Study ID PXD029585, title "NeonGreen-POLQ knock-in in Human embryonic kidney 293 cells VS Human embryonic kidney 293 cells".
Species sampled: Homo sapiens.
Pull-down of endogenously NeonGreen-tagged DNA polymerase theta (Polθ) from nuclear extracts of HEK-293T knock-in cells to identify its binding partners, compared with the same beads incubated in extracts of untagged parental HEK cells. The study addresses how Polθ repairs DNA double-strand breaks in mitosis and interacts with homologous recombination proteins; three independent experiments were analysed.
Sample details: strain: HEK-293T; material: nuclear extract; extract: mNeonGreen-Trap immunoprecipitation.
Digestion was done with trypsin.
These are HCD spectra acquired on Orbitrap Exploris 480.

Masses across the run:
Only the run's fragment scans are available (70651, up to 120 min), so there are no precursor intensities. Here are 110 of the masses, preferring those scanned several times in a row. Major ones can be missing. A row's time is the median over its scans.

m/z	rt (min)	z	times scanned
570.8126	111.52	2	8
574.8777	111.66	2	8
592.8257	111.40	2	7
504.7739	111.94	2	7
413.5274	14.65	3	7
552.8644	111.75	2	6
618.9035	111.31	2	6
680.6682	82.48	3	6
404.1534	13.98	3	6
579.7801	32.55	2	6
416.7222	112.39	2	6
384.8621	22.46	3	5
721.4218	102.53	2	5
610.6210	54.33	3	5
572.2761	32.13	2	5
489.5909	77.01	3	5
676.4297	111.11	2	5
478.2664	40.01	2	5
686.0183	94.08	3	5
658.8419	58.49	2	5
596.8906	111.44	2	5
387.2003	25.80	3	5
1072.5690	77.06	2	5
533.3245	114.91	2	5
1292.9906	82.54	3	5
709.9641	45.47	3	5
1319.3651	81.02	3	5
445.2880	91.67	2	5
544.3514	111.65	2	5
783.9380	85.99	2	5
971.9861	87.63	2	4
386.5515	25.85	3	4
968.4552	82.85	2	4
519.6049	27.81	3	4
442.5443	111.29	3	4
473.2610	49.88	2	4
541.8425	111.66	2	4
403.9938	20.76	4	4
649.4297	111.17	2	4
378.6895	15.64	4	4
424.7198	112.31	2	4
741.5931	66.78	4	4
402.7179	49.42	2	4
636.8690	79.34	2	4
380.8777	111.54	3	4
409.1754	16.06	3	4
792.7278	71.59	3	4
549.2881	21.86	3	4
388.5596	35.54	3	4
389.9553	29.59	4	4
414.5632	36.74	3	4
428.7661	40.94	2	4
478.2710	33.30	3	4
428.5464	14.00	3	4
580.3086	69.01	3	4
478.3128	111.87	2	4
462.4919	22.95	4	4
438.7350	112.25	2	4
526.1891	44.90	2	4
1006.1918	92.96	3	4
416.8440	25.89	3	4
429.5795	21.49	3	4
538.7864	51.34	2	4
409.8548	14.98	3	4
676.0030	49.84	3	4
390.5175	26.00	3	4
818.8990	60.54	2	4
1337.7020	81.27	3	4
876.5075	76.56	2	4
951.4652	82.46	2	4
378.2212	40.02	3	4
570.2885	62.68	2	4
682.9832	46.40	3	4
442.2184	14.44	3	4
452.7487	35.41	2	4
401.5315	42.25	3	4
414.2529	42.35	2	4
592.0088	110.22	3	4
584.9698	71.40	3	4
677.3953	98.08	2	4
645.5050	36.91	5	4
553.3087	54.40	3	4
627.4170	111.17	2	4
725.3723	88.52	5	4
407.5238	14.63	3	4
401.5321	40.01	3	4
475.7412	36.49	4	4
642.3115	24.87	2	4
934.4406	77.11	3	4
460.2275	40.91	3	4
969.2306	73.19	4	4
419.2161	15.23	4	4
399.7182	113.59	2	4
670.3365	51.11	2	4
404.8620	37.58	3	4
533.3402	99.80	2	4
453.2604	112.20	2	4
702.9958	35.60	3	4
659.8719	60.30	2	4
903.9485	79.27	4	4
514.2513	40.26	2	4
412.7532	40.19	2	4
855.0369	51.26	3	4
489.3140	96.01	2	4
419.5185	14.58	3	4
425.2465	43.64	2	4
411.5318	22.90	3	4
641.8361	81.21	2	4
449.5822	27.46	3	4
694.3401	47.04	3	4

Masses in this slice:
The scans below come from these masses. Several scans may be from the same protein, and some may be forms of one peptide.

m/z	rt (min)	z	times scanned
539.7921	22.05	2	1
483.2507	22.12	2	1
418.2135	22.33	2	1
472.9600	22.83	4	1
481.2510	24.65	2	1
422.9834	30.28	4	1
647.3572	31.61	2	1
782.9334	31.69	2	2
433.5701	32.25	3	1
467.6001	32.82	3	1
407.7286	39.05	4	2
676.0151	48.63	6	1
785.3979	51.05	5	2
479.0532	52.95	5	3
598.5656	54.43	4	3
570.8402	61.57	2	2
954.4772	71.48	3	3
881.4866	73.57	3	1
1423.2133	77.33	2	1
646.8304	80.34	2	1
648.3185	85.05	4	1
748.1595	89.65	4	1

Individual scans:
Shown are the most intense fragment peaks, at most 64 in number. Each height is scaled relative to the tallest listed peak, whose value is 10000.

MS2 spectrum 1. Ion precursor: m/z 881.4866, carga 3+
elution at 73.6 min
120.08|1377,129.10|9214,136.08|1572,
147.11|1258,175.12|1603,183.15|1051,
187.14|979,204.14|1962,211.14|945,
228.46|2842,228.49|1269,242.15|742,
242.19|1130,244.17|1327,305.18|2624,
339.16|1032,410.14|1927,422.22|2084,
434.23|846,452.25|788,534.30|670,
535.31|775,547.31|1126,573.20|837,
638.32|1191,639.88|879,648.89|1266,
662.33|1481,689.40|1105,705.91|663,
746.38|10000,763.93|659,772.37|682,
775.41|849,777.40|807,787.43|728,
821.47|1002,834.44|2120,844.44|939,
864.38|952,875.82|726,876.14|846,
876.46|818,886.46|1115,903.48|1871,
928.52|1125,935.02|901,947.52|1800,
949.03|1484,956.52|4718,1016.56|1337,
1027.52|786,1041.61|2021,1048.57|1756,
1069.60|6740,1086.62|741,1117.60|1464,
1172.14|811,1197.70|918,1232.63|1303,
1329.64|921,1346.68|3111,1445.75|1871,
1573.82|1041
Fragment annotation:
- 147.11: y1+
- 204.14: y2+
- 305.18: y3+
- 434.23: y4+
- 547.31: y5+
- 662.33: y6+
- 775.41: y7+
- 903.48: y8+
- 452.25: y8++
- 1016.56: y9+
- 1117.60: y10+
- 1232.63: y11+
- 1346.68: y12+
- 1445.75: y13+
- 1573.82: y14+
- 787.43: y14++
- 949.03: y17++
- 534.30: b4+
- 746.38: b6+
- 422.22: b7++
- 956.52: b8+
- 1069.60: b9+
- 535.31: b9++
- 1197.70: b10+
- 648.89: b11++
- 705.91: b12++
- 1048.57: b18++
- 129.10: y1-H2O+
- 886.46: y8-NH3+
- 1329.64: y12-NH3+
- 639.88: b11-H2O++
- 187.14: a2+
- 928.52: a8+
- 1041.61: a9+
- 875.82: precursor-NH3+++
- 183.15: internal PL-CO
- 211.14: internal PL
- 242.15: internal IQ
- 242.19: internal IK
- 136.08: immonium Y
Leading candidate: TIRYPDPLIKVNDTIQIDLETGK, probability 0.99
From: Small ribosomal subunit protein eS4, X isoform (RPS4X, P62701)

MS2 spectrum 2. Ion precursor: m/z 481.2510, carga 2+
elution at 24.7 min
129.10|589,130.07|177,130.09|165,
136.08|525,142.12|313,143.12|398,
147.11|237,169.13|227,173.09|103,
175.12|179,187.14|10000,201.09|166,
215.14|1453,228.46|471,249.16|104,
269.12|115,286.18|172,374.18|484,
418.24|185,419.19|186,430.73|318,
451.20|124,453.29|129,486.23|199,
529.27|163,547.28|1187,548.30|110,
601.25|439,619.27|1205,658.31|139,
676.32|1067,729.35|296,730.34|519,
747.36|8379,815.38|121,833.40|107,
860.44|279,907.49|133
Fragment annotation:
- 147.11: y1+
- 418.24: y3+
- 547.28: y4+
- 676.32: y5+
- 747.36: y6+
- 374.18: y6++
- 860.44: y7+
- 430.73: y7++
- 215.14: b2+
- 286.18: b3+
- 129.10: y1-H2O+
- 130.09: y1-NH3+
- 529.27: y4-H2O+
- 658.31: y5-H2O+
- 729.35: y6-H2O+
- 730.34: y6-NH3+
- 187.14: a2+
- 173.09: internal AE-CO
- 201.09: internal AE
- 486.23: internal AEER
Leading candidate: TIAEERDK, probability 0.99
From: Small ribosomal subunit protein eS4, X isoform (RPS4X, P62701) (or a close relative)

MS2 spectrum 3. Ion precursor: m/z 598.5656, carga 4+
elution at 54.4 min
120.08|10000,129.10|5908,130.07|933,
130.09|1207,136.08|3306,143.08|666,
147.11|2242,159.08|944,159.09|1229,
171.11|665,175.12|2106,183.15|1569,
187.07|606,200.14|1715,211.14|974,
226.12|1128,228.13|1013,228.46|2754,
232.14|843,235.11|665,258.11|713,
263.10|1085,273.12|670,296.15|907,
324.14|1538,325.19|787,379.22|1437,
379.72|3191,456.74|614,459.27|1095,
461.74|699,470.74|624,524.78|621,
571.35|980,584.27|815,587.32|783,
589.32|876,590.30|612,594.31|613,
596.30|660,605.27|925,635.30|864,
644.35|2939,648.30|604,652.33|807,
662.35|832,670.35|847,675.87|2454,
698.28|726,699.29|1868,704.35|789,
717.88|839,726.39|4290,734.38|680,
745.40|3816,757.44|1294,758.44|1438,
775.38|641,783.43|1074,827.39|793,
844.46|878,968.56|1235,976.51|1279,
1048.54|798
Fragment annotation:
- 147.11: y1+
- 976.51: y9+
- 675.87: y13++
- 726.39: y14++
- 324.14: b2+
- 584.27: b4+
- 699.29: b5+
- 827.39: b6+
- 470.74: b7++
- 589.32: b15+++
- 129.10: y1-H2O+
- 130.09: y1-NH3+
- 717.88: y14-NH3++
- 635.30: b5-CH4SO+
- 461.74: b7-H2O++
- 590.30: b10-H2O++
- 296.15: a2+
- 594.31: precursor-NH3++++
- 120.08: immonium F
- 159.09: immonium W
Leading candidate: HWM(ox)LDKLTGVFAPRPSTGPHK, probability 0.90
From: Small ribosomal subunit protein eS4, X isoform (RPS4X, P62701) (or a close relative)

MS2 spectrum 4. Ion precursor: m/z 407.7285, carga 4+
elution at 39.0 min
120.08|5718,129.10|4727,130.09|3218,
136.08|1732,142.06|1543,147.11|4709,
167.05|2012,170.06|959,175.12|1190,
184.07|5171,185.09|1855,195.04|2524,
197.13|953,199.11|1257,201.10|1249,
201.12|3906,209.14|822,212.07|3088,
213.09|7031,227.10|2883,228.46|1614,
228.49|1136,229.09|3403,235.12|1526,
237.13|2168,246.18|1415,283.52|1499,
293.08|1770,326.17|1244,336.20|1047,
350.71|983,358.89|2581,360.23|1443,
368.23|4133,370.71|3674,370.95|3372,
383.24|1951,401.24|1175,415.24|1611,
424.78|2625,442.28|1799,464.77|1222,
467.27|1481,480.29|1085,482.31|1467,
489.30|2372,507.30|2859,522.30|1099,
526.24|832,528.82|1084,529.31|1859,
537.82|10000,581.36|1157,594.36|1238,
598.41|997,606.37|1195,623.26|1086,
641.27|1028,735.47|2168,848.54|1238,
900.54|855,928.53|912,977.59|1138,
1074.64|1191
Fragment annotation:
- 147.11: y1+
- 246.18: y2+
- 598.41: y5+
- 735.47: y6+
- 368.23: y6++
- 848.54: y7+
- 424.78: y7++
- 283.52: y7+++
- 977.59: y8+
- 489.30: y8++
- 1074.64: y9+
- 537.82: y9++
- 358.89: y9+++
- 594.36: y10++
- 467.27: y12+++
- 350.71: y12++++
- 229.09: b2+
- 129.10: y1-H2O+
- 130.09: y1-NH3+
- 480.29: y8-H2O++
- 528.82: y9-H2O++
- 529.31: y9-NH3++
- 212.07: b2-NH3+
- 201.10: a2+
- 326.17: internal PDI
Leading candidate: NNPDIPELHRPVVK, probability 0.99
From: ATP-dependent DNA helicase DDX31 (DDX31, Q9H8H2)

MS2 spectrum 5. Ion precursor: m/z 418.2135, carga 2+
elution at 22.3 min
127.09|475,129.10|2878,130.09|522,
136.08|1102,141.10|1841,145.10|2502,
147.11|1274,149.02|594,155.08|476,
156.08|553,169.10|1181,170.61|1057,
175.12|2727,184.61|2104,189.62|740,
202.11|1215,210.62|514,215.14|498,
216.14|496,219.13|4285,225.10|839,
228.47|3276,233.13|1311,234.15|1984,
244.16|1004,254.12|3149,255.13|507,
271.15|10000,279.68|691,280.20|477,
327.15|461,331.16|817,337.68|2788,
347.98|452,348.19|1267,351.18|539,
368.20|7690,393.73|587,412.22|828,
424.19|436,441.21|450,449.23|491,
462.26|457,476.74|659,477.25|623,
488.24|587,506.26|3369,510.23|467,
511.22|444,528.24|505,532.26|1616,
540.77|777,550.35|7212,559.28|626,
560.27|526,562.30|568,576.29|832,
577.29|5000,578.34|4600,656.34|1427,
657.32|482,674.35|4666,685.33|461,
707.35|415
Fragment annotation: none made
Leading candidate: no reliable match
Some peaks fit a peptide that may have been co-isolated: NRPPLPAGTNSK, charge 3, m/z 417.90; its peaks: y1+ 147.11, y2+ 234.15, b2+ 271.15, y3+ 348.19, b3+ 368.20, y4+ 449.23, y5+ 506.26, y6+ 577.29, b5+ 578.34, y7+ 674.35

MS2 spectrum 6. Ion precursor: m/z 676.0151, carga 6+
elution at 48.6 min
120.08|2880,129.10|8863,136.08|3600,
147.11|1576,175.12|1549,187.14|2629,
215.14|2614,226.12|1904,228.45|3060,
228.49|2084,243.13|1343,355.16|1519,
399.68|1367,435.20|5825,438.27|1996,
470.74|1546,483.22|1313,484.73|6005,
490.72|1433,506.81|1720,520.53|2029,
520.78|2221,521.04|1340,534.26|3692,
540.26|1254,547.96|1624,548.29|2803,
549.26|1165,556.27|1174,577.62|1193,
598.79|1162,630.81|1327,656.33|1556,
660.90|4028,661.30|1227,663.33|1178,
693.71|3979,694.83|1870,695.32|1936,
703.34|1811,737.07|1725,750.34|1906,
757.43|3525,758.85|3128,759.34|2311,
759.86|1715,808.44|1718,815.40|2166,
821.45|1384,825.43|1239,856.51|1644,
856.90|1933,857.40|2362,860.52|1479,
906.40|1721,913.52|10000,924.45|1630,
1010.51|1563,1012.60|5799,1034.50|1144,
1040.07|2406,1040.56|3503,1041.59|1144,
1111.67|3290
Fragment annotation:
- 147.11: y1+
- 438.27: y4+
- 757.43: y6+
- 856.51: y7+
- 913.52: y8+
- 1012.60: y9+
- 506.81: y9++
- 1111.67: y10+
- 1040.07: y18++
- 693.71: y18+++
- 661.30: b5+
- 906.40: b7+
- 1034.50: b8+
- 694.83: b11++
- 758.85: b12++
- 815.40: b13++
- 577.62: b14+++
- 129.10: y1-H2O+
- 750.34: b12-NH3++
- 856.90: b14-H2O++
- 857.40: b14-NH3++
- 355.16: internal PQE
- 483.22: internal PQEQ
- 136.08: immonium Y
Leading candidate: KM(ox)QQENMKPQEQLTLEPYERDHAVVVGVYRPPPK, probability 0.55; alternatively KMQQENM(ox)KPQEQLTLEPYERDHAVVVGVYRPPPK, probability 0.35
Too few site-determining ions to place the modification firmly.
From: rRNA 2'-O-methyltransferase fibrillarin (FBL, P22087)

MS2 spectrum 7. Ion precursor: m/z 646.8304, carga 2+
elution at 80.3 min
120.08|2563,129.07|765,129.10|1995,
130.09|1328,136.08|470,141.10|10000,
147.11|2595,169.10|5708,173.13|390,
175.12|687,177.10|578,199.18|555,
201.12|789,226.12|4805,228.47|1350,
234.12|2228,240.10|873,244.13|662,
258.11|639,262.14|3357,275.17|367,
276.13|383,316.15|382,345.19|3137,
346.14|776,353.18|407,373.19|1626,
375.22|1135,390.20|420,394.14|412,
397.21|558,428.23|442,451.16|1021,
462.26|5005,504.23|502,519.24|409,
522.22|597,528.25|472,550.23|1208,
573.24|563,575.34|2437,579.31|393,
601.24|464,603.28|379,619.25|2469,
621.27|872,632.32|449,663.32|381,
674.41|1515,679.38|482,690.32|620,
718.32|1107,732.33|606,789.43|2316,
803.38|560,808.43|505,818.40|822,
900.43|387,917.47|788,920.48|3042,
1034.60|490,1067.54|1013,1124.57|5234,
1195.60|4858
Fragment annotation:
- 147.11: y1+
- 262.14: y2+
- 462.26: y4+
- 575.34: y5+
- 674.41: y6+
- 789.43: y7+
- 920.48: y8+
- 1067.54: y9+
- 1124.57: y10+
- 1195.60: y11+
- 169.10: b2+
- 226.12: b3+
- 373.19: b4+
- 504.23: b5+
- 619.25: b6+
- 718.32: b7+
- 129.10: y1-H2O+
- 130.09: y1-NH3+
- 244.13: y2-H2O+
- 900.43: b9-H2O+
- 141.10: a2+
- 345.19: a4+
- 129.07: internal AG
- 173.13: internal IS-CO
- 201.12: internal IS
- 276.13: internal AGF
- 316.15: internal SID
- 346.14: internal MDV
- 394.14: internal FMD
- 451.16: internal GFMD
- 120.08: immonium F
Leading candidate: PAGFMDVISIDK, probability 0.99
From: Small ribosomal subunit protein eS4, X isoform (RPS4X, P62701)

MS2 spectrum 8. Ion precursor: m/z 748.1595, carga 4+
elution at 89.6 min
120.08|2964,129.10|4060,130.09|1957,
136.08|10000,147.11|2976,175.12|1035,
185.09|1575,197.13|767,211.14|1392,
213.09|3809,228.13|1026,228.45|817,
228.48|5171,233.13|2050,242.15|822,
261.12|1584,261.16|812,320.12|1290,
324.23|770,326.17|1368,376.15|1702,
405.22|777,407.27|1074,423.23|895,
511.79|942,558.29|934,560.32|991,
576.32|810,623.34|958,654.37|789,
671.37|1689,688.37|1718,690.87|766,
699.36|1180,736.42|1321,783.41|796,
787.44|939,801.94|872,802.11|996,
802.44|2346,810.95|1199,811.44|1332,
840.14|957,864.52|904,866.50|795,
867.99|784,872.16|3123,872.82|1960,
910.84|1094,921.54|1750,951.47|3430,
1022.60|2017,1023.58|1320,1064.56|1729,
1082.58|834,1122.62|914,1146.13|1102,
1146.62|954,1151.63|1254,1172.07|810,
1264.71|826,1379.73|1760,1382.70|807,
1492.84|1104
Fragment annotation:
- 147.11: y1+
- 407.27: y3+
- 623.34: y5+
- 736.42: y6+
- 864.52: y7+
- 921.54: y8+
- 1022.60: y9+
- 511.79: y9++
- 1151.63: y10+
- 576.32: y10++
- 1264.71: y11+
- 1379.73: y12+
- 1492.84: y13+
- 810.95: y14++
- 1146.13: y20++
- 802.11: y21+++
- 872.16: y23+++
- 654.37: y23++++
- 261.12: b2+
- 376.15: b3+
- 699.36: b6+
- 129.10: y1-H2O+
- 130.09: y1-NH3+
- 801.94: y14-H2O++
- 802.44: y14-NH3++
- 233.13: a2+
- 185.09: internal PD-CO
- 211.14: internal PL
- 213.09: internal PD
- 242.15: internal IQ
- 261.16: internal FI
- 324.23: internal PLI
- 326.17: internal DPL
- 423.23: internal PDPL
- 120.08: immonium F
- 136.08: immonium Y
- 811.44: y14++ M+1
Leading candidate: YPDPLIKVNDTIQIDLETGKITDFIK, probability 0.99
From: Small ribosomal subunit protein eS4, X isoform (RPS4X, P62701)

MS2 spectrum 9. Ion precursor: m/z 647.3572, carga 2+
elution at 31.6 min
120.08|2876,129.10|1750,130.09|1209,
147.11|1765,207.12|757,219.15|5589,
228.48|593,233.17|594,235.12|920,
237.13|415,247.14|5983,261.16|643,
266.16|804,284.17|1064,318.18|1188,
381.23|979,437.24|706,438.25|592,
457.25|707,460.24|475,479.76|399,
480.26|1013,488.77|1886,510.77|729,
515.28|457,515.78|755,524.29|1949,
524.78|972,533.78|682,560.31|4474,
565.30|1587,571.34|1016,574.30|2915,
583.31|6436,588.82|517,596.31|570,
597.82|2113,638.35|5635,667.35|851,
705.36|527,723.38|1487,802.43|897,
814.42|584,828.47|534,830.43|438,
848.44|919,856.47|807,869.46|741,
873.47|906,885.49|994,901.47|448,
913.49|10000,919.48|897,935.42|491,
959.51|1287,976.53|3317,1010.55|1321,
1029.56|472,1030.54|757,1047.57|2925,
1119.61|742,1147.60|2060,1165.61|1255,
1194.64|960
Fragment annotation:
- 147.11: y1+
- 284.17: y2+
- 381.23: y3+
- 438.25: y4+
- 723.38: y7+
- 976.53: y9+
- 488.77: y9++
- 1047.57: y10+
- 524.29: y10++
- 1194.64: y11+
- 597.82: y11++
- 247.14: b2+
- 318.18: b3+
- 571.34: b5+
- 856.47: b8+
- 913.49: b9+
- 457.25: b9++
- 1010.55: b10+
- 1147.60: b11+
- 574.30: b11++
- 129.10: y1-H2O+
- 130.09: y1-NH3+
- 266.16: y2-H2O+
- 705.36: y7-H2O+
- 959.51: y9-NH3+
- 479.76: y9-H2O++
- 480.26: y9-NH3++
- 1029.56: y10-H2O+
- 1030.54: y10-NH3+
- 515.28: y10-H2O++
- 515.78: y10-NH3++
- 588.82: y11-H2O++
- 565.30: b11-H2O++
- 219.15: a2+
- 828.47: a8+
- 885.49: a9+
- 1119.61: a11+
- 638.35: precursor-H2O++
- 207.12: internal PH-CO
- 235.12: internal PH
- 596.31: internal PRPSTG
- 120.08: immonium F
Leading candidate: VFAPRPSTGPHK, probability 0.99
From: Small ribosomal subunit protein eS4, X isoform (RPS4X, P62701) (or a close relative)

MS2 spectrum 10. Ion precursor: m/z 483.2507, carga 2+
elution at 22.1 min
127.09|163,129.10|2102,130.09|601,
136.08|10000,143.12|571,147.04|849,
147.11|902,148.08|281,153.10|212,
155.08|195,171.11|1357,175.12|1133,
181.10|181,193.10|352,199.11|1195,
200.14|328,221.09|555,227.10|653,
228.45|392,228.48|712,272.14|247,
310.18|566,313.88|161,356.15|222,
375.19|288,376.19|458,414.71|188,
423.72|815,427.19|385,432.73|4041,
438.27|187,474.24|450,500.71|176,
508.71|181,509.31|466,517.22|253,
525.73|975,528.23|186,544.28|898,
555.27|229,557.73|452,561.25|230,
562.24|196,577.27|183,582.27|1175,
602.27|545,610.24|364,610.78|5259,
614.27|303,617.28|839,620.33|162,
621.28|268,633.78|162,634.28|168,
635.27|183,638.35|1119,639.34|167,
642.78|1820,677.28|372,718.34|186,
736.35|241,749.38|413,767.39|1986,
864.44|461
Fragment annotation:
- 147.11: y1+
- 310.18: y2+
- 438.27: y3+
- 509.31: y4+
- 638.35: y5+
- 767.39: y6+
- 864.44: y7+
- 432.73: y7++
- 199.11: b2+
- 528.23: b5+
- 129.10: y1-H2O+
- 130.09: y1-NH3+
- 749.38: y6-H2O+
- 375.19: y6-H2O++
- 423.72: y7-H2O++
- 181.10: b2-H2O+
- 171.11: a2+
- 474.24: precursor-H2O++
- 200.14: internal AK
- 227.10: internal PE
- 356.15: internal PEE
- 555.27: internal PEEAK
- 718.34: internal PEEAKY
- 136.08: immonium Y
Leading candidate: TPEEAKYK, probability 0.99
From: Small ribosomal subunit protein eS4, X isoform (RPS4X, P62701)

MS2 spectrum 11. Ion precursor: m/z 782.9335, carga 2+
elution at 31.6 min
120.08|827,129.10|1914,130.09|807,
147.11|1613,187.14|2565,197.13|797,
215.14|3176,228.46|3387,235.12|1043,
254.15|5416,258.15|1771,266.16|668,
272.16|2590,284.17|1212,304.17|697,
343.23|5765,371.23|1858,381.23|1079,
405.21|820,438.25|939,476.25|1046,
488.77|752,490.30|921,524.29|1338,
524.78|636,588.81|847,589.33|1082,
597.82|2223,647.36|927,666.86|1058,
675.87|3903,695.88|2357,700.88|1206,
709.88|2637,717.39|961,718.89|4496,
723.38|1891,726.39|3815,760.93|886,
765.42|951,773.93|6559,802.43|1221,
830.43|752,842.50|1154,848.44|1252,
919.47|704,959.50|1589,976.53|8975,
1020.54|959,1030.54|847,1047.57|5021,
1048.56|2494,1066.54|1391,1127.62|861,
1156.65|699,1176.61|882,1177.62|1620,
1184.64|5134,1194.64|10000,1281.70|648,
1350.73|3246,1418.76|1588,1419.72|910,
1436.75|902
Against scan 9, the neutral mass is about 271.15 Da heavier. Recurring here: that scan's y4+, y7+, y9+, y9++, y10+, y10++, y11+ and y11++. Moved by the same mass: that scan's b3+ to 589.33 (b6+ here), b5+ to 842.50 (b8+ here), b8+ to 1127.62 (b11+ here), b9+ to 1184.64 (b12+ here), b10+ to 1281.70 (b13+ here).
Fragment annotation:
- 147.11: y1+
- 284.17: y2+
- 381.23: y3+
- 438.25: y4+
- 723.38: y7+
- 976.53: y9+
- 488.77: y9++
- 1047.57: y10+
- 524.29: y10++
- 1194.64: y11+
- 597.82: y11++
- 647.36: y12++
- 1350.73: y13+
- 675.87: y13++
- 726.39: y14++
- 215.14: b2+
- 272.16: b3+
- 371.23: b4+
- 589.33: b6+
- 842.50: b8+
- 1127.62: b11+
- 1184.64: b12+
- 1281.70: b13+
- 1418.76: b14+
- 709.88: b14++
- 129.10: y1-H2O+
- 130.09: y1-NH3+
- 266.16: y2-H2O+
- 959.50: y9-NH3+
- 1030.54: y10-NH3+
- 1176.61: y11-H2O+
- 1177.62: y11-NH3+
- 588.81: y11-H2O++
- 666.86: y13-H2O++
- 717.39: y14-H2O++
- 197.13: b2-H2O+
- 254.15: b3-H2O+
- 700.88: b14-H2O++
- 187.14: a2+
- 343.23: a4+
- 1156.65: a12+
- 773.93: precursor-H2O++
- 235.12: internal PH
- 258.15: internal TGV
- 304.17: internal GVF
- 405.21: internal TGVF
- 120.08: immonium F
Leading candidate: LTGVFAPRPSTGPHK, probability 0.99
From: Small ribosomal subunit protein eS4, X isoform (RPS4X, P62701) (or a close relative)

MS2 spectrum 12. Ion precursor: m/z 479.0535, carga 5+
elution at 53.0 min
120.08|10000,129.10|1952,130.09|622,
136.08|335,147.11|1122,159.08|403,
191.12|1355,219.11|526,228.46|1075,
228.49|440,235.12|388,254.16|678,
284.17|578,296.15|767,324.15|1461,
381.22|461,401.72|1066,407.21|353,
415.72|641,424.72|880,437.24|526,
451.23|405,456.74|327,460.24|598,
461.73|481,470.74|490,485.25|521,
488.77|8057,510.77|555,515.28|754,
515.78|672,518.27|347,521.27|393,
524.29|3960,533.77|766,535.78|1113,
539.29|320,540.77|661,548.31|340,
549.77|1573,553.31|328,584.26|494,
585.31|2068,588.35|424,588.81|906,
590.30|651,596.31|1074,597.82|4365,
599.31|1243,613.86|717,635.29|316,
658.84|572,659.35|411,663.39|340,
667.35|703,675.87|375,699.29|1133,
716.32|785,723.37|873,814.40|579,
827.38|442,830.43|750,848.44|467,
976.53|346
Same neutral mass as scan 3, in a different charge state. Shared peaks include that scan's b2+, b4+, b5+, b6+, b7++, y1+, y9+ and y13++.
Fragment annotation:
- 147.11: y1+
- 284.17: y2+
- 381.22: y3+
- 191.12: y3++
- 539.29: y5+
- 723.37: y7+
- 976.53: y9+
- 488.77: y9++
- 524.29: y10++
- 597.82: y11++
- 675.87: y13++
- 324.15: b2+
- 584.26: b4+
- 699.29: b5+
- 827.38: b6+
- 470.74: b7++
- 521.27: b8++
- 549.77: b9++
- 599.31: b10++
- 129.10: y1-H2O+
- 130.09: y1-NH3+
- 515.28: y10-H2O++
- 515.78: y10-NH3++
- 588.81: y11-H2O++
- 667.35: y13-NH3++
- 635.29: b5-CH4SO+
- 461.73: b7-H2O++
- 540.77: b9-H2O++
- 590.30: b10-H2O++
- 296.15: a2+
- 159.08: internal TG
- 219.11: internal FA
- 235.12: internal PH
- 254.16: internal PR
- 596.31: internal PRPSTG
- 120.08: immonium F
Leading candidate: HWM(ox)LDKLTGVFAPRPSTGPHK, probability 0.99
From: Small ribosomal subunit protein eS4, X isoform (RPS4X, P62701) (or a close relative)

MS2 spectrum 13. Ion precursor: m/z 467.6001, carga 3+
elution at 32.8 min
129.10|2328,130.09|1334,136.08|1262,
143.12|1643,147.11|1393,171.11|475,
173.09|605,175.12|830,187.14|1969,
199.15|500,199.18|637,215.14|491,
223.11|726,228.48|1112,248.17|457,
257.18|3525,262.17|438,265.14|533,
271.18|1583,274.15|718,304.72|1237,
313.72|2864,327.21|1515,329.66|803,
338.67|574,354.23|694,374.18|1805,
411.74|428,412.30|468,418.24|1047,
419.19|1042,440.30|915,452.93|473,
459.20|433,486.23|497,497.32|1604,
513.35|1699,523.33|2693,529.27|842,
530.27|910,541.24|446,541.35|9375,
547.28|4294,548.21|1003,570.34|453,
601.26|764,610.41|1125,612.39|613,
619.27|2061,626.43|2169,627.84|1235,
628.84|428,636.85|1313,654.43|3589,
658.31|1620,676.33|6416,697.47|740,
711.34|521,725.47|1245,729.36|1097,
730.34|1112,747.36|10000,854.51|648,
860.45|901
Against scan 2, this peptide measures about 439.29 Da heavier. Recurring here: that scan's y1+, y3+, y4+, y5+, y6+, y6++ and y7+. Shifted by that mass: scan 2's b2+ to 654.43 (b6+ here), b3+ to 725.47 (b7+ here).
Fragment annotation:
- 147.11: y1+
- 418.24: y3+
- 547.28: y4+
- 274.15: y4++
- 676.33: y5+
- 338.67: y5++
- 747.36: y6+
- 374.18: y6++
- 860.45: y7+
- 171.11: b2+
- 327.21: b3+
- 440.30: b4+
- 541.35: b5+
- 271.18: b5++
- 654.43: b6+
- 725.47: b7+
- 854.51: b8+
- 570.34: b10++
- 627.84: b11++
- 129.10: y1-H2O+
- 130.09: y1-NH3+
- 529.27: y4-H2O+
- 265.14: y4-H2O++
- 658.31: y5-H2O+
- 329.66: y5-H2O++
- 729.36: y6-H2O+
- 730.34: y6-NH3+
- 523.33: b5-H2O+
- 262.17: b5-H2O++
- 354.23: b7-H2O++
- 143.12: a2+
- 412.30: a4+
- 513.35: a5+
- 626.43: a6+
- 697.47: a7+
- 187.14: internal LT-CO
- 215.14: internal LT
- 486.23: internal AEER
Leading candidate: GIRLTIAEERDK, probability 0.99
From: Small ribosomal subunit protein eS4, X isoform (RPS4X, P62701) (or a close relative)

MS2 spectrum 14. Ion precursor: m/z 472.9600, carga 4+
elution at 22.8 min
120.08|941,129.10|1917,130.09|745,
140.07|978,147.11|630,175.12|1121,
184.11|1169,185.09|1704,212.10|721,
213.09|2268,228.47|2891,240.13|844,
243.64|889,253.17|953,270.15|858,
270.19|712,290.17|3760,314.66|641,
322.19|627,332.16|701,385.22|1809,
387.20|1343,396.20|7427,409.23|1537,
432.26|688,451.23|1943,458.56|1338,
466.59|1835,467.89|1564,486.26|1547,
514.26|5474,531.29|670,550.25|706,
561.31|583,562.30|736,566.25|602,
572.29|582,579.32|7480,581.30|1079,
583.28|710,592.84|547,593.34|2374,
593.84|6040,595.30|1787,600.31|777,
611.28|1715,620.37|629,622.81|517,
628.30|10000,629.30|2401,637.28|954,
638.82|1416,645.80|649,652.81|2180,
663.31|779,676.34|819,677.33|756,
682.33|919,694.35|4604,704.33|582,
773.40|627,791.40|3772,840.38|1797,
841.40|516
Fragment annotation: none made
Leading candidate: unknown
Some peaks fit a peptide that may have been co-isolated: LRDENPDFREK, charge 3, m/z 473.57; its peaks: y1+ 147.11, b2+ 270.19, b3+ 385.22, y3+ 432.26, b4+ 514.26, y4+ 579.32, b5+ 628.30, y5+ 694.35, y6+ 791.40, b7+ 840.38

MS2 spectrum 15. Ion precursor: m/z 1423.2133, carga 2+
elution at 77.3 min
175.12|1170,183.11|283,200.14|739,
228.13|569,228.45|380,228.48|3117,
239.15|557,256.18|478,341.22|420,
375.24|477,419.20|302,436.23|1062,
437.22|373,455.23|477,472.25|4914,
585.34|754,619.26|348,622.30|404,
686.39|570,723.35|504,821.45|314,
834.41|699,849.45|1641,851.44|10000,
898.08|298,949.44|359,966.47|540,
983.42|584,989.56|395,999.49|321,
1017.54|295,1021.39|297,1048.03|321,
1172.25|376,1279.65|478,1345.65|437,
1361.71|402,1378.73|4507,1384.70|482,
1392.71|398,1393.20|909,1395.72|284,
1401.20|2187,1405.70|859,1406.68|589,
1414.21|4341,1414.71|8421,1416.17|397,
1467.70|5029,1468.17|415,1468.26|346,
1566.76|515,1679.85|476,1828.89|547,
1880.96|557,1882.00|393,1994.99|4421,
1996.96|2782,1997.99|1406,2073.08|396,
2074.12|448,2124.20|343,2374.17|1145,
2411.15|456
Fragment annotation:
- 175.12: y1+
- 436.23: y3+
- 622.30: y5+
- 723.35: y6+
- 851.44: y7+
- 966.47: y8+
- 1378.73: y12+
- 1828.89: y16+
- 2374.17: y21+
- 256.18: b2+
- 472.25: b4+
- 585.34: b5+
- 686.39: b6+
- 849.45: b7+
- 1017.54: b9+
- 1467.70: b13+
- 1566.76: b14+
- 1679.85: b15+
- 1994.99: b18+
- 419.20: y3-NH3+
- 834.41: y7-NH3+
- 949.44: y8-NH3+
- 1361.71: y12-NH3+
- 239.15: b2-NH3+
- 455.23: b4-NH3+
- 1414.21: precursor-H2O++
- 1414.71: precursor-NH3++
- 619.26: internal PAGFMD
Leading candidate: VRTDITYPAGFMDVISIDKTGENFR, probability 0.99
From: Small ribosomal subunit protein eS4, X isoform (RPS4X, P62701)

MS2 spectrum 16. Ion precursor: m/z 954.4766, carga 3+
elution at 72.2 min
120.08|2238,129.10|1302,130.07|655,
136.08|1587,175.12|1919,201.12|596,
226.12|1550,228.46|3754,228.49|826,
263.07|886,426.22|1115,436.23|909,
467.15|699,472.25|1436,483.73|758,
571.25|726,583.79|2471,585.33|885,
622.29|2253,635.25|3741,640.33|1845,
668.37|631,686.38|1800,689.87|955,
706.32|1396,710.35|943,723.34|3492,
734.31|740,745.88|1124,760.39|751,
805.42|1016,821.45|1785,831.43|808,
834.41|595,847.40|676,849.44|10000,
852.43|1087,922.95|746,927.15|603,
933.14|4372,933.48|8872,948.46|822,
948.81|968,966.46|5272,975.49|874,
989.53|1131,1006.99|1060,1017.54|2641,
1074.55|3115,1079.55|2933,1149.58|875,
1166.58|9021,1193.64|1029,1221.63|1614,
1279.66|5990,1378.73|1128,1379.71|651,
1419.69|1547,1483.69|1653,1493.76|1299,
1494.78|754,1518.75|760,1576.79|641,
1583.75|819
Compared with scan 15, the neutral mass is about 16.00 Da heavier. Shared peaks include that scan's b7+, b9+, y1+, y3+, y5+, y6+, y8+ and y12+. Shifted by that mass: scan 15's b13+ to 1483.69.
Fragment annotation:
- 175.12: y1+
- 436.23: y3+
- 622.29: y5+
- 723.34: y6+
- 426.22: y7++
- 966.46: y8+
- 483.73: y8++
- 1079.55: y9+
- 1166.58: y10+
- 583.79: y10++
- 1279.66: y11+
- 640.33: y11++
- 1378.73: y12+
- 689.87: y12++
- 1493.76: y13+
- 922.95: y16++
- 1006.99: y18++
- 472.25: b4+
- 585.33: b5+
- 686.38: b6+
- 849.44: b7+
- 1017.54: b9+
- 1074.55: b10+
- 1221.63: b11+
- 1483.69: b13+
- 706.32: y6-NH3+
- 834.41: y7-NH3+
- 1576.79: y14-CH4SO+
- 120.08: b2-NH3++
- 668.37: b6-H2O+
- 831.43: b7-H2O+
- 1419.69: b13-CH4SO+
- 821.45: a7+
- 933.14: precursor-CH4SO+++
- 948.81: precursor-NH3+++
- 201.12: internal IS
- 226.12: internal PAG
- 263.07: internal M(ox)D
- 635.25: internal PAGFM(ox)D
- 136.08: immonium Y
- 933.48: precursor-CH4SO+++ M+1
Leading candidate: VRTDITYPAGFM(ox)DVISIDKTGENFR, probability 0.99
From: Small ribosomal subunit protein eS4, X isoform (RPS4X, P62701)

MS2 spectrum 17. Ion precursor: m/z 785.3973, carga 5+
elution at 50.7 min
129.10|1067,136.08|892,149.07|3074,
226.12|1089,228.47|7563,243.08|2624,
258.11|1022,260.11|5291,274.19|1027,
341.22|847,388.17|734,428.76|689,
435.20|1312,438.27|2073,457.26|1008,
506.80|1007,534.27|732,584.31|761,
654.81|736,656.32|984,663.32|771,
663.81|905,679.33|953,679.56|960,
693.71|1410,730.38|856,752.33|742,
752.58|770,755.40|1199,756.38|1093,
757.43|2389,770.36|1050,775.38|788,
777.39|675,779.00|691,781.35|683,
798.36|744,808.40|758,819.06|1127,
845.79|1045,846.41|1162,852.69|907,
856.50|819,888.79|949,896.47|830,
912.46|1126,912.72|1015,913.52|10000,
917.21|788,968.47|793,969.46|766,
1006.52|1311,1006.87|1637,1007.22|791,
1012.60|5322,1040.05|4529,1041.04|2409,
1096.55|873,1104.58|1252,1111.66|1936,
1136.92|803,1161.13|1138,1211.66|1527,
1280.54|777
Fragment annotation:
- 341.22: y3+
- 438.27: y4+
- 757.43: y6+
- 856.50: y7+
- 428.76: y7++
- 913.52: y8+
- 457.26: y8++
- 1012.60: y9+
- 506.80: y9++
- 1111.66: y10+
- 1040.05: y18++
- 693.71: y18+++
- 1104.58: y19++
- 1161.13: y20++
- 1211.66: y21++
- 845.79: y22+++
- 1006.52: y26+++
- 260.11: b2+
- 388.17: b3+
- 129.10: y1-H2O+
- 243.08: b2-NH3+
- 226.12: internal PQ
- 258.11: internal QE
- 136.08: immonium Y
Leading candidate: MQQENM(ox)KPQEQLTLEPYERDHAVVVGVYRPPPK, probability 0.90
From: rRNA 2'-O-methyltransferase fibrillarin (FBL, P22087)

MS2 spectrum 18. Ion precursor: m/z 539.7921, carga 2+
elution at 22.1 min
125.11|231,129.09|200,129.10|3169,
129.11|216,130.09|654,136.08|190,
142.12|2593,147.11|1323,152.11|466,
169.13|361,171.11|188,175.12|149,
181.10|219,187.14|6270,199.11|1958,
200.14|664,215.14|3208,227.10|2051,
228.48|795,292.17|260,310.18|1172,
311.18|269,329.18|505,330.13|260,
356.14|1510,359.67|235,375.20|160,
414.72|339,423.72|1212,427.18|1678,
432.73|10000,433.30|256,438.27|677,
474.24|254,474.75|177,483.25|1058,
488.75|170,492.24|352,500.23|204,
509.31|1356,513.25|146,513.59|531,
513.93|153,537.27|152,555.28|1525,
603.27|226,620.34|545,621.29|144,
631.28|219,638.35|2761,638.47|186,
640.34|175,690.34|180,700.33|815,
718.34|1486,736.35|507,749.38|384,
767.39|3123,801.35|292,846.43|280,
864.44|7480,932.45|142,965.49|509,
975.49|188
Against scan 10, the neutral mass is about 113.08 Da heavier. The peaks in common include scan 10's y1+, y2+, y3+, y4+, y5+, y6+, y7+ and y7++.
Fragment annotation:
- 147.11: y1+
- 310.18: y2+
- 438.27: y3+
- 509.31: y4+
- 638.35: y5+
- 767.39: y6+
- 864.44: y7+
- 432.73: y7++
- 965.49: y8+
- 483.25: y8++
- 215.14: b2+
- 129.10: y1-H2O+
- 130.09: y1-NH3+
- 292.17: y2-H2O+
- 620.34: y5-H2O+
- 749.38: y6-H2O+
- 375.20: y6-H2O++
- 846.43: y7-H2O+
- 423.72: y7-H2O++
- 474.24: y8-H2O++
- 187.14: a2+
- 171.11: internal TP-CO
- 181.10: internal TP-H2O
- 199.11: internal TP
- 200.14: internal AK
- 227.10: internal PE
- 329.18: internal EAK
- 330.13: internal EEA
- 356.14: internal PEE
- 427.18: internal PEEA
- 492.24: internal EAKY
- 555.28: internal PEEAK
- 718.34: internal PEEAKY
- 136.08: immonium Y
Leading candidate: ITPEEAKYK, probability 0.99
From: Small ribosomal subunit protein eS4, X isoform (RPS4X, P62701)

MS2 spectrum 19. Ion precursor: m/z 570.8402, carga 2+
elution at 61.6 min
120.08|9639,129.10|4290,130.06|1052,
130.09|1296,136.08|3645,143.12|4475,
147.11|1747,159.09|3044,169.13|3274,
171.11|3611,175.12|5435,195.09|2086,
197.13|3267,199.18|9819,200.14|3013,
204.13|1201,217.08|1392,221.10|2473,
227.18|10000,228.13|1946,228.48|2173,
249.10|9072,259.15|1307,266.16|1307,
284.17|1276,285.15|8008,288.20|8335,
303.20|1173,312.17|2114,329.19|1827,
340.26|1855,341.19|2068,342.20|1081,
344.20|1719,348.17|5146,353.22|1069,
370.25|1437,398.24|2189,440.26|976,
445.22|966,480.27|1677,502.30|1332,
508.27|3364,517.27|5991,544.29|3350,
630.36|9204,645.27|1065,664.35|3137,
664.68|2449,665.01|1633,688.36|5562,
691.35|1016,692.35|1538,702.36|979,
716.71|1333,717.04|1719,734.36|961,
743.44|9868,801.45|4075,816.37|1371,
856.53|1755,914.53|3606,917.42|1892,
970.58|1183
Fragment annotation:
- 175.12: y1+
- 329.19: y3+
- 517.27: y5+
- 630.36: y6+
- 743.44: y7+
- 856.53: y8+
- 970.58: y9+
- 171.11: b2+
- 285.15: b3+
- 398.24: b4+
- 312.17: y3-NH3+
- 143.12: a2+
- 370.25: a4+
- 340.26: internal ILI
Leading candidate: GINILISTPGR, probability 0.99
From: ATP-dependent DNA helicase DDX31 (DDX31, Q9H8H2)

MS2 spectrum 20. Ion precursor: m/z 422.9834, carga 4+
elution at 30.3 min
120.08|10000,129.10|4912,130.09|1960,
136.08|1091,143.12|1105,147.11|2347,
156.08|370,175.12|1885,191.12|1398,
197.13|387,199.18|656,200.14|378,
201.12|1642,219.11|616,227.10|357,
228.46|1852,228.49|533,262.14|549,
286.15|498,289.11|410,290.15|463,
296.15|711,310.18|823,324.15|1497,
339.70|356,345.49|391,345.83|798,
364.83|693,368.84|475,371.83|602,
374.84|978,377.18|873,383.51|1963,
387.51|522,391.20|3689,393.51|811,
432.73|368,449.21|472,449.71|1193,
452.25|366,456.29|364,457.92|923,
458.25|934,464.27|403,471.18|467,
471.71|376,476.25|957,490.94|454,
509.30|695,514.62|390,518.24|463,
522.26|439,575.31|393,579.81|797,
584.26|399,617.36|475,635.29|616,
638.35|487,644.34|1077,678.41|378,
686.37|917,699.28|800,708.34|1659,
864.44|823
Relative to scan 18, this peptide measures about 610.33 Da heavier. The peaks in common include scan 18's y1+, y2+, y4+, y5+, y7+ and y7++.
Fragment annotation:
- 147.11: y1+
- 310.18: y2+
- 509.30: y4+
- 638.35: y5+
- 864.44: y7+
- 432.73: y7++
- 686.37: y11++
- 457.92: y11+++
- 490.94: y12+++
- 514.62: y13+++
- 219.11: b2+
- 129.10: y1-H2O+
- 130.09: y1-NH3+
- 191.12: a2+
- 464.27: internal AVHR
- 120.08: immonium F
- 136.08: immonium Y
- 458.25: y11+++ M+1
Leading candidate: FAVHRITPEEAKYK, probability 0.99
From: Small ribosomal subunit protein eS4, X isoform (RPS4X, P62701)

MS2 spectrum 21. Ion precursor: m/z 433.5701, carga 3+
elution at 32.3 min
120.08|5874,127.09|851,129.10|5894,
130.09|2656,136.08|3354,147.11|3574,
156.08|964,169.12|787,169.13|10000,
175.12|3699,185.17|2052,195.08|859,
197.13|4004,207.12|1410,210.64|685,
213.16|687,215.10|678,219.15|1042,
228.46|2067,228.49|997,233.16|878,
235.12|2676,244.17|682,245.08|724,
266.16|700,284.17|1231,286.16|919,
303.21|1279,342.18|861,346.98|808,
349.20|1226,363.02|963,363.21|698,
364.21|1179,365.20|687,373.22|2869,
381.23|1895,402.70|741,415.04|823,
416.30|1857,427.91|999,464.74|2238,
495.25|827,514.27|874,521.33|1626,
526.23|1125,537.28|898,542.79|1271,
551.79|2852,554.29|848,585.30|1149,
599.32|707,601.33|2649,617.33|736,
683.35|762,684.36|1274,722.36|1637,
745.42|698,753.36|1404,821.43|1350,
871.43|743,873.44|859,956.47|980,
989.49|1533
Fragment annotation:
- 147.11: y1+
- 284.17: y2+
- 381.23: y3+
- 745.42: y6+
- 373.22: y6++
- 989.49: y8+
- 495.25: y8++
- 551.79: y9++
- 601.33: y10++
- 197.13: b2+
- 554.29: b5+
- 129.10: y1-H2O+
- 130.09: y1-NH3+
- 266.16: y2-H2O+
- 363.21: y3-H2O+
- 542.79: y9-H2O++
- 169.13: a2+
Leading candidate: PVIEDARHPHK, probability 0.99
From: rRNA 2'-O-methyltransferase fibrillarin (FBL, P22087)

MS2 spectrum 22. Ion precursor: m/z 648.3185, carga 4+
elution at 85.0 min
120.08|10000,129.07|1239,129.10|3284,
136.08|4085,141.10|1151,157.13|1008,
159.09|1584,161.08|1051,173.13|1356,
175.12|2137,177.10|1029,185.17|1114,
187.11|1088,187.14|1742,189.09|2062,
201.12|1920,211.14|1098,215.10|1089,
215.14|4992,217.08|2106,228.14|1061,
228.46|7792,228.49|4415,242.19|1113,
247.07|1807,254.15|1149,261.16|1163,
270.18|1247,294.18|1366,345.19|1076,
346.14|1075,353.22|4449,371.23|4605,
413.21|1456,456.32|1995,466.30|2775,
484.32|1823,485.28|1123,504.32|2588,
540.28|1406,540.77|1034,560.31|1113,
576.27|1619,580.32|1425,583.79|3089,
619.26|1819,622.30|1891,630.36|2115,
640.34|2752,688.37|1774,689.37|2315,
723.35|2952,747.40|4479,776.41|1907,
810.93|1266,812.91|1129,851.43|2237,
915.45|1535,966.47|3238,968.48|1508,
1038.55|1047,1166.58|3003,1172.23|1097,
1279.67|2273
Against scan 15, the neutral mass is about 255.17 Da lighter. Recurring here: that scan's y1+, y5+, y6+ and y7+. Shifted by that mass: scan 15's b4+ to 217.08 (b2+ here).
Fragment annotation:
- 175.12: y1+
- 622.30: y5+
- 723.35: y6+
- 851.43: y7+
- 540.28: y9++
- 1166.58: y10+
- 583.79: y10++
- 1279.67: y11+
- 640.34: y11++
- 812.91: y14++
- 217.08: b2+
- 966.47: b9+
- 413.21: b4-H2O+
- 576.27: b5-H2O+
- 189.09: a2+
- 346.14: internal MDV
- 120.08: immonium F
- 136.08: immonium Y
Leading candidate: TDITYPAGFMDVISIDKTGENFR, probability 0.90
From: Small ribosomal subunit protein eS4, X isoform (RPS4X, P62701)

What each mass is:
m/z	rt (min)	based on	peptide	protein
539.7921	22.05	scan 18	ITPEEAKYK	RPS4X
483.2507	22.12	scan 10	TPEEAKYK	RPS4X
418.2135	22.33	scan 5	unassigned	-
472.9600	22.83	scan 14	unassigned	-
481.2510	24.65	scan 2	TIAEERDK	RPS4X (or a close relative)
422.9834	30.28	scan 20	FAVHRITPEEAKYK	RPS4X
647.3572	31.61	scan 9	VFAPRPSTGPHK	RPS4X (or a close relative)
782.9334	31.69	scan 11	LTGVFAPRPSTGPHK	RPS4X (or a close relative)
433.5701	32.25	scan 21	PVIEDARHPHK	FBL
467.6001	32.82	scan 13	GIRLTIAEERDK	RPS4X (or a close relative)
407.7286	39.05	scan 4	NNPDIPELHRPVVK	DDX31
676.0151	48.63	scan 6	KM(ox)QQENMKPQEQLTLEPYERDHAVVVGVYRPPPK (site uncertain)	FBL
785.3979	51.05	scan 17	MQQENM(ox)KPQEQLTLEPYERDHAVVVGVYRPPPK	FBL
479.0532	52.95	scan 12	HWM(ox)LDKLTGVFAPRPSTGPHK	RPS4X (or a close relative)
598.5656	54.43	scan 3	HWM(ox)LDKLTGVFAPRPSTGPHK	RPS4X (or a close relative)
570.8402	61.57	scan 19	GINILISTPGR	DDX31
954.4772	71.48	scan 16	VRTDITYPAGFM(ox)DVISIDKTGENFR	RPS4X
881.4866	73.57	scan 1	TIRYPDPLIKVNDTIQIDLETGK	RPS4X
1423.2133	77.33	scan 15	VRTDITYPAGFMDVISIDKTGENFR	RPS4X
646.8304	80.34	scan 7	PAGFMDVISIDK	RPS4X
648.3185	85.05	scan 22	TDITYPAGFMDVISIDKTGENFR	RPS4X
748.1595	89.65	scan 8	YPDPLIKVNDTIQIDLETGKITDFIK	RPS4X

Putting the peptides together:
- Scans 1, 2, 3, 7, 8, 9, 10, 11, 12, 13, 15, 16, 18, 20 and 22: 13 peptides of Small ribosomal subunit protein eS4, X isoform (RPS4X, P62701). These scans cover residues 17-37, 76-100, 109-122, 146-174 and 243-254 of its 263 residues. 5 of the peptides could also come from a close relative.
- Scans 4 and 19: 2 peptides of ATP-dependent DNA helicase DDX31 (DDX31, Q9H8H2). These scans cover residues 207-220 and 356-366 of its 851 residues.
- Scans 6, 17 and 21: 3 peptides of rRNA 2'-O-methyltransferase fibrillarin (FBL, P22087). These scans cover residues 212-222 and 285-318 of its 321 residues.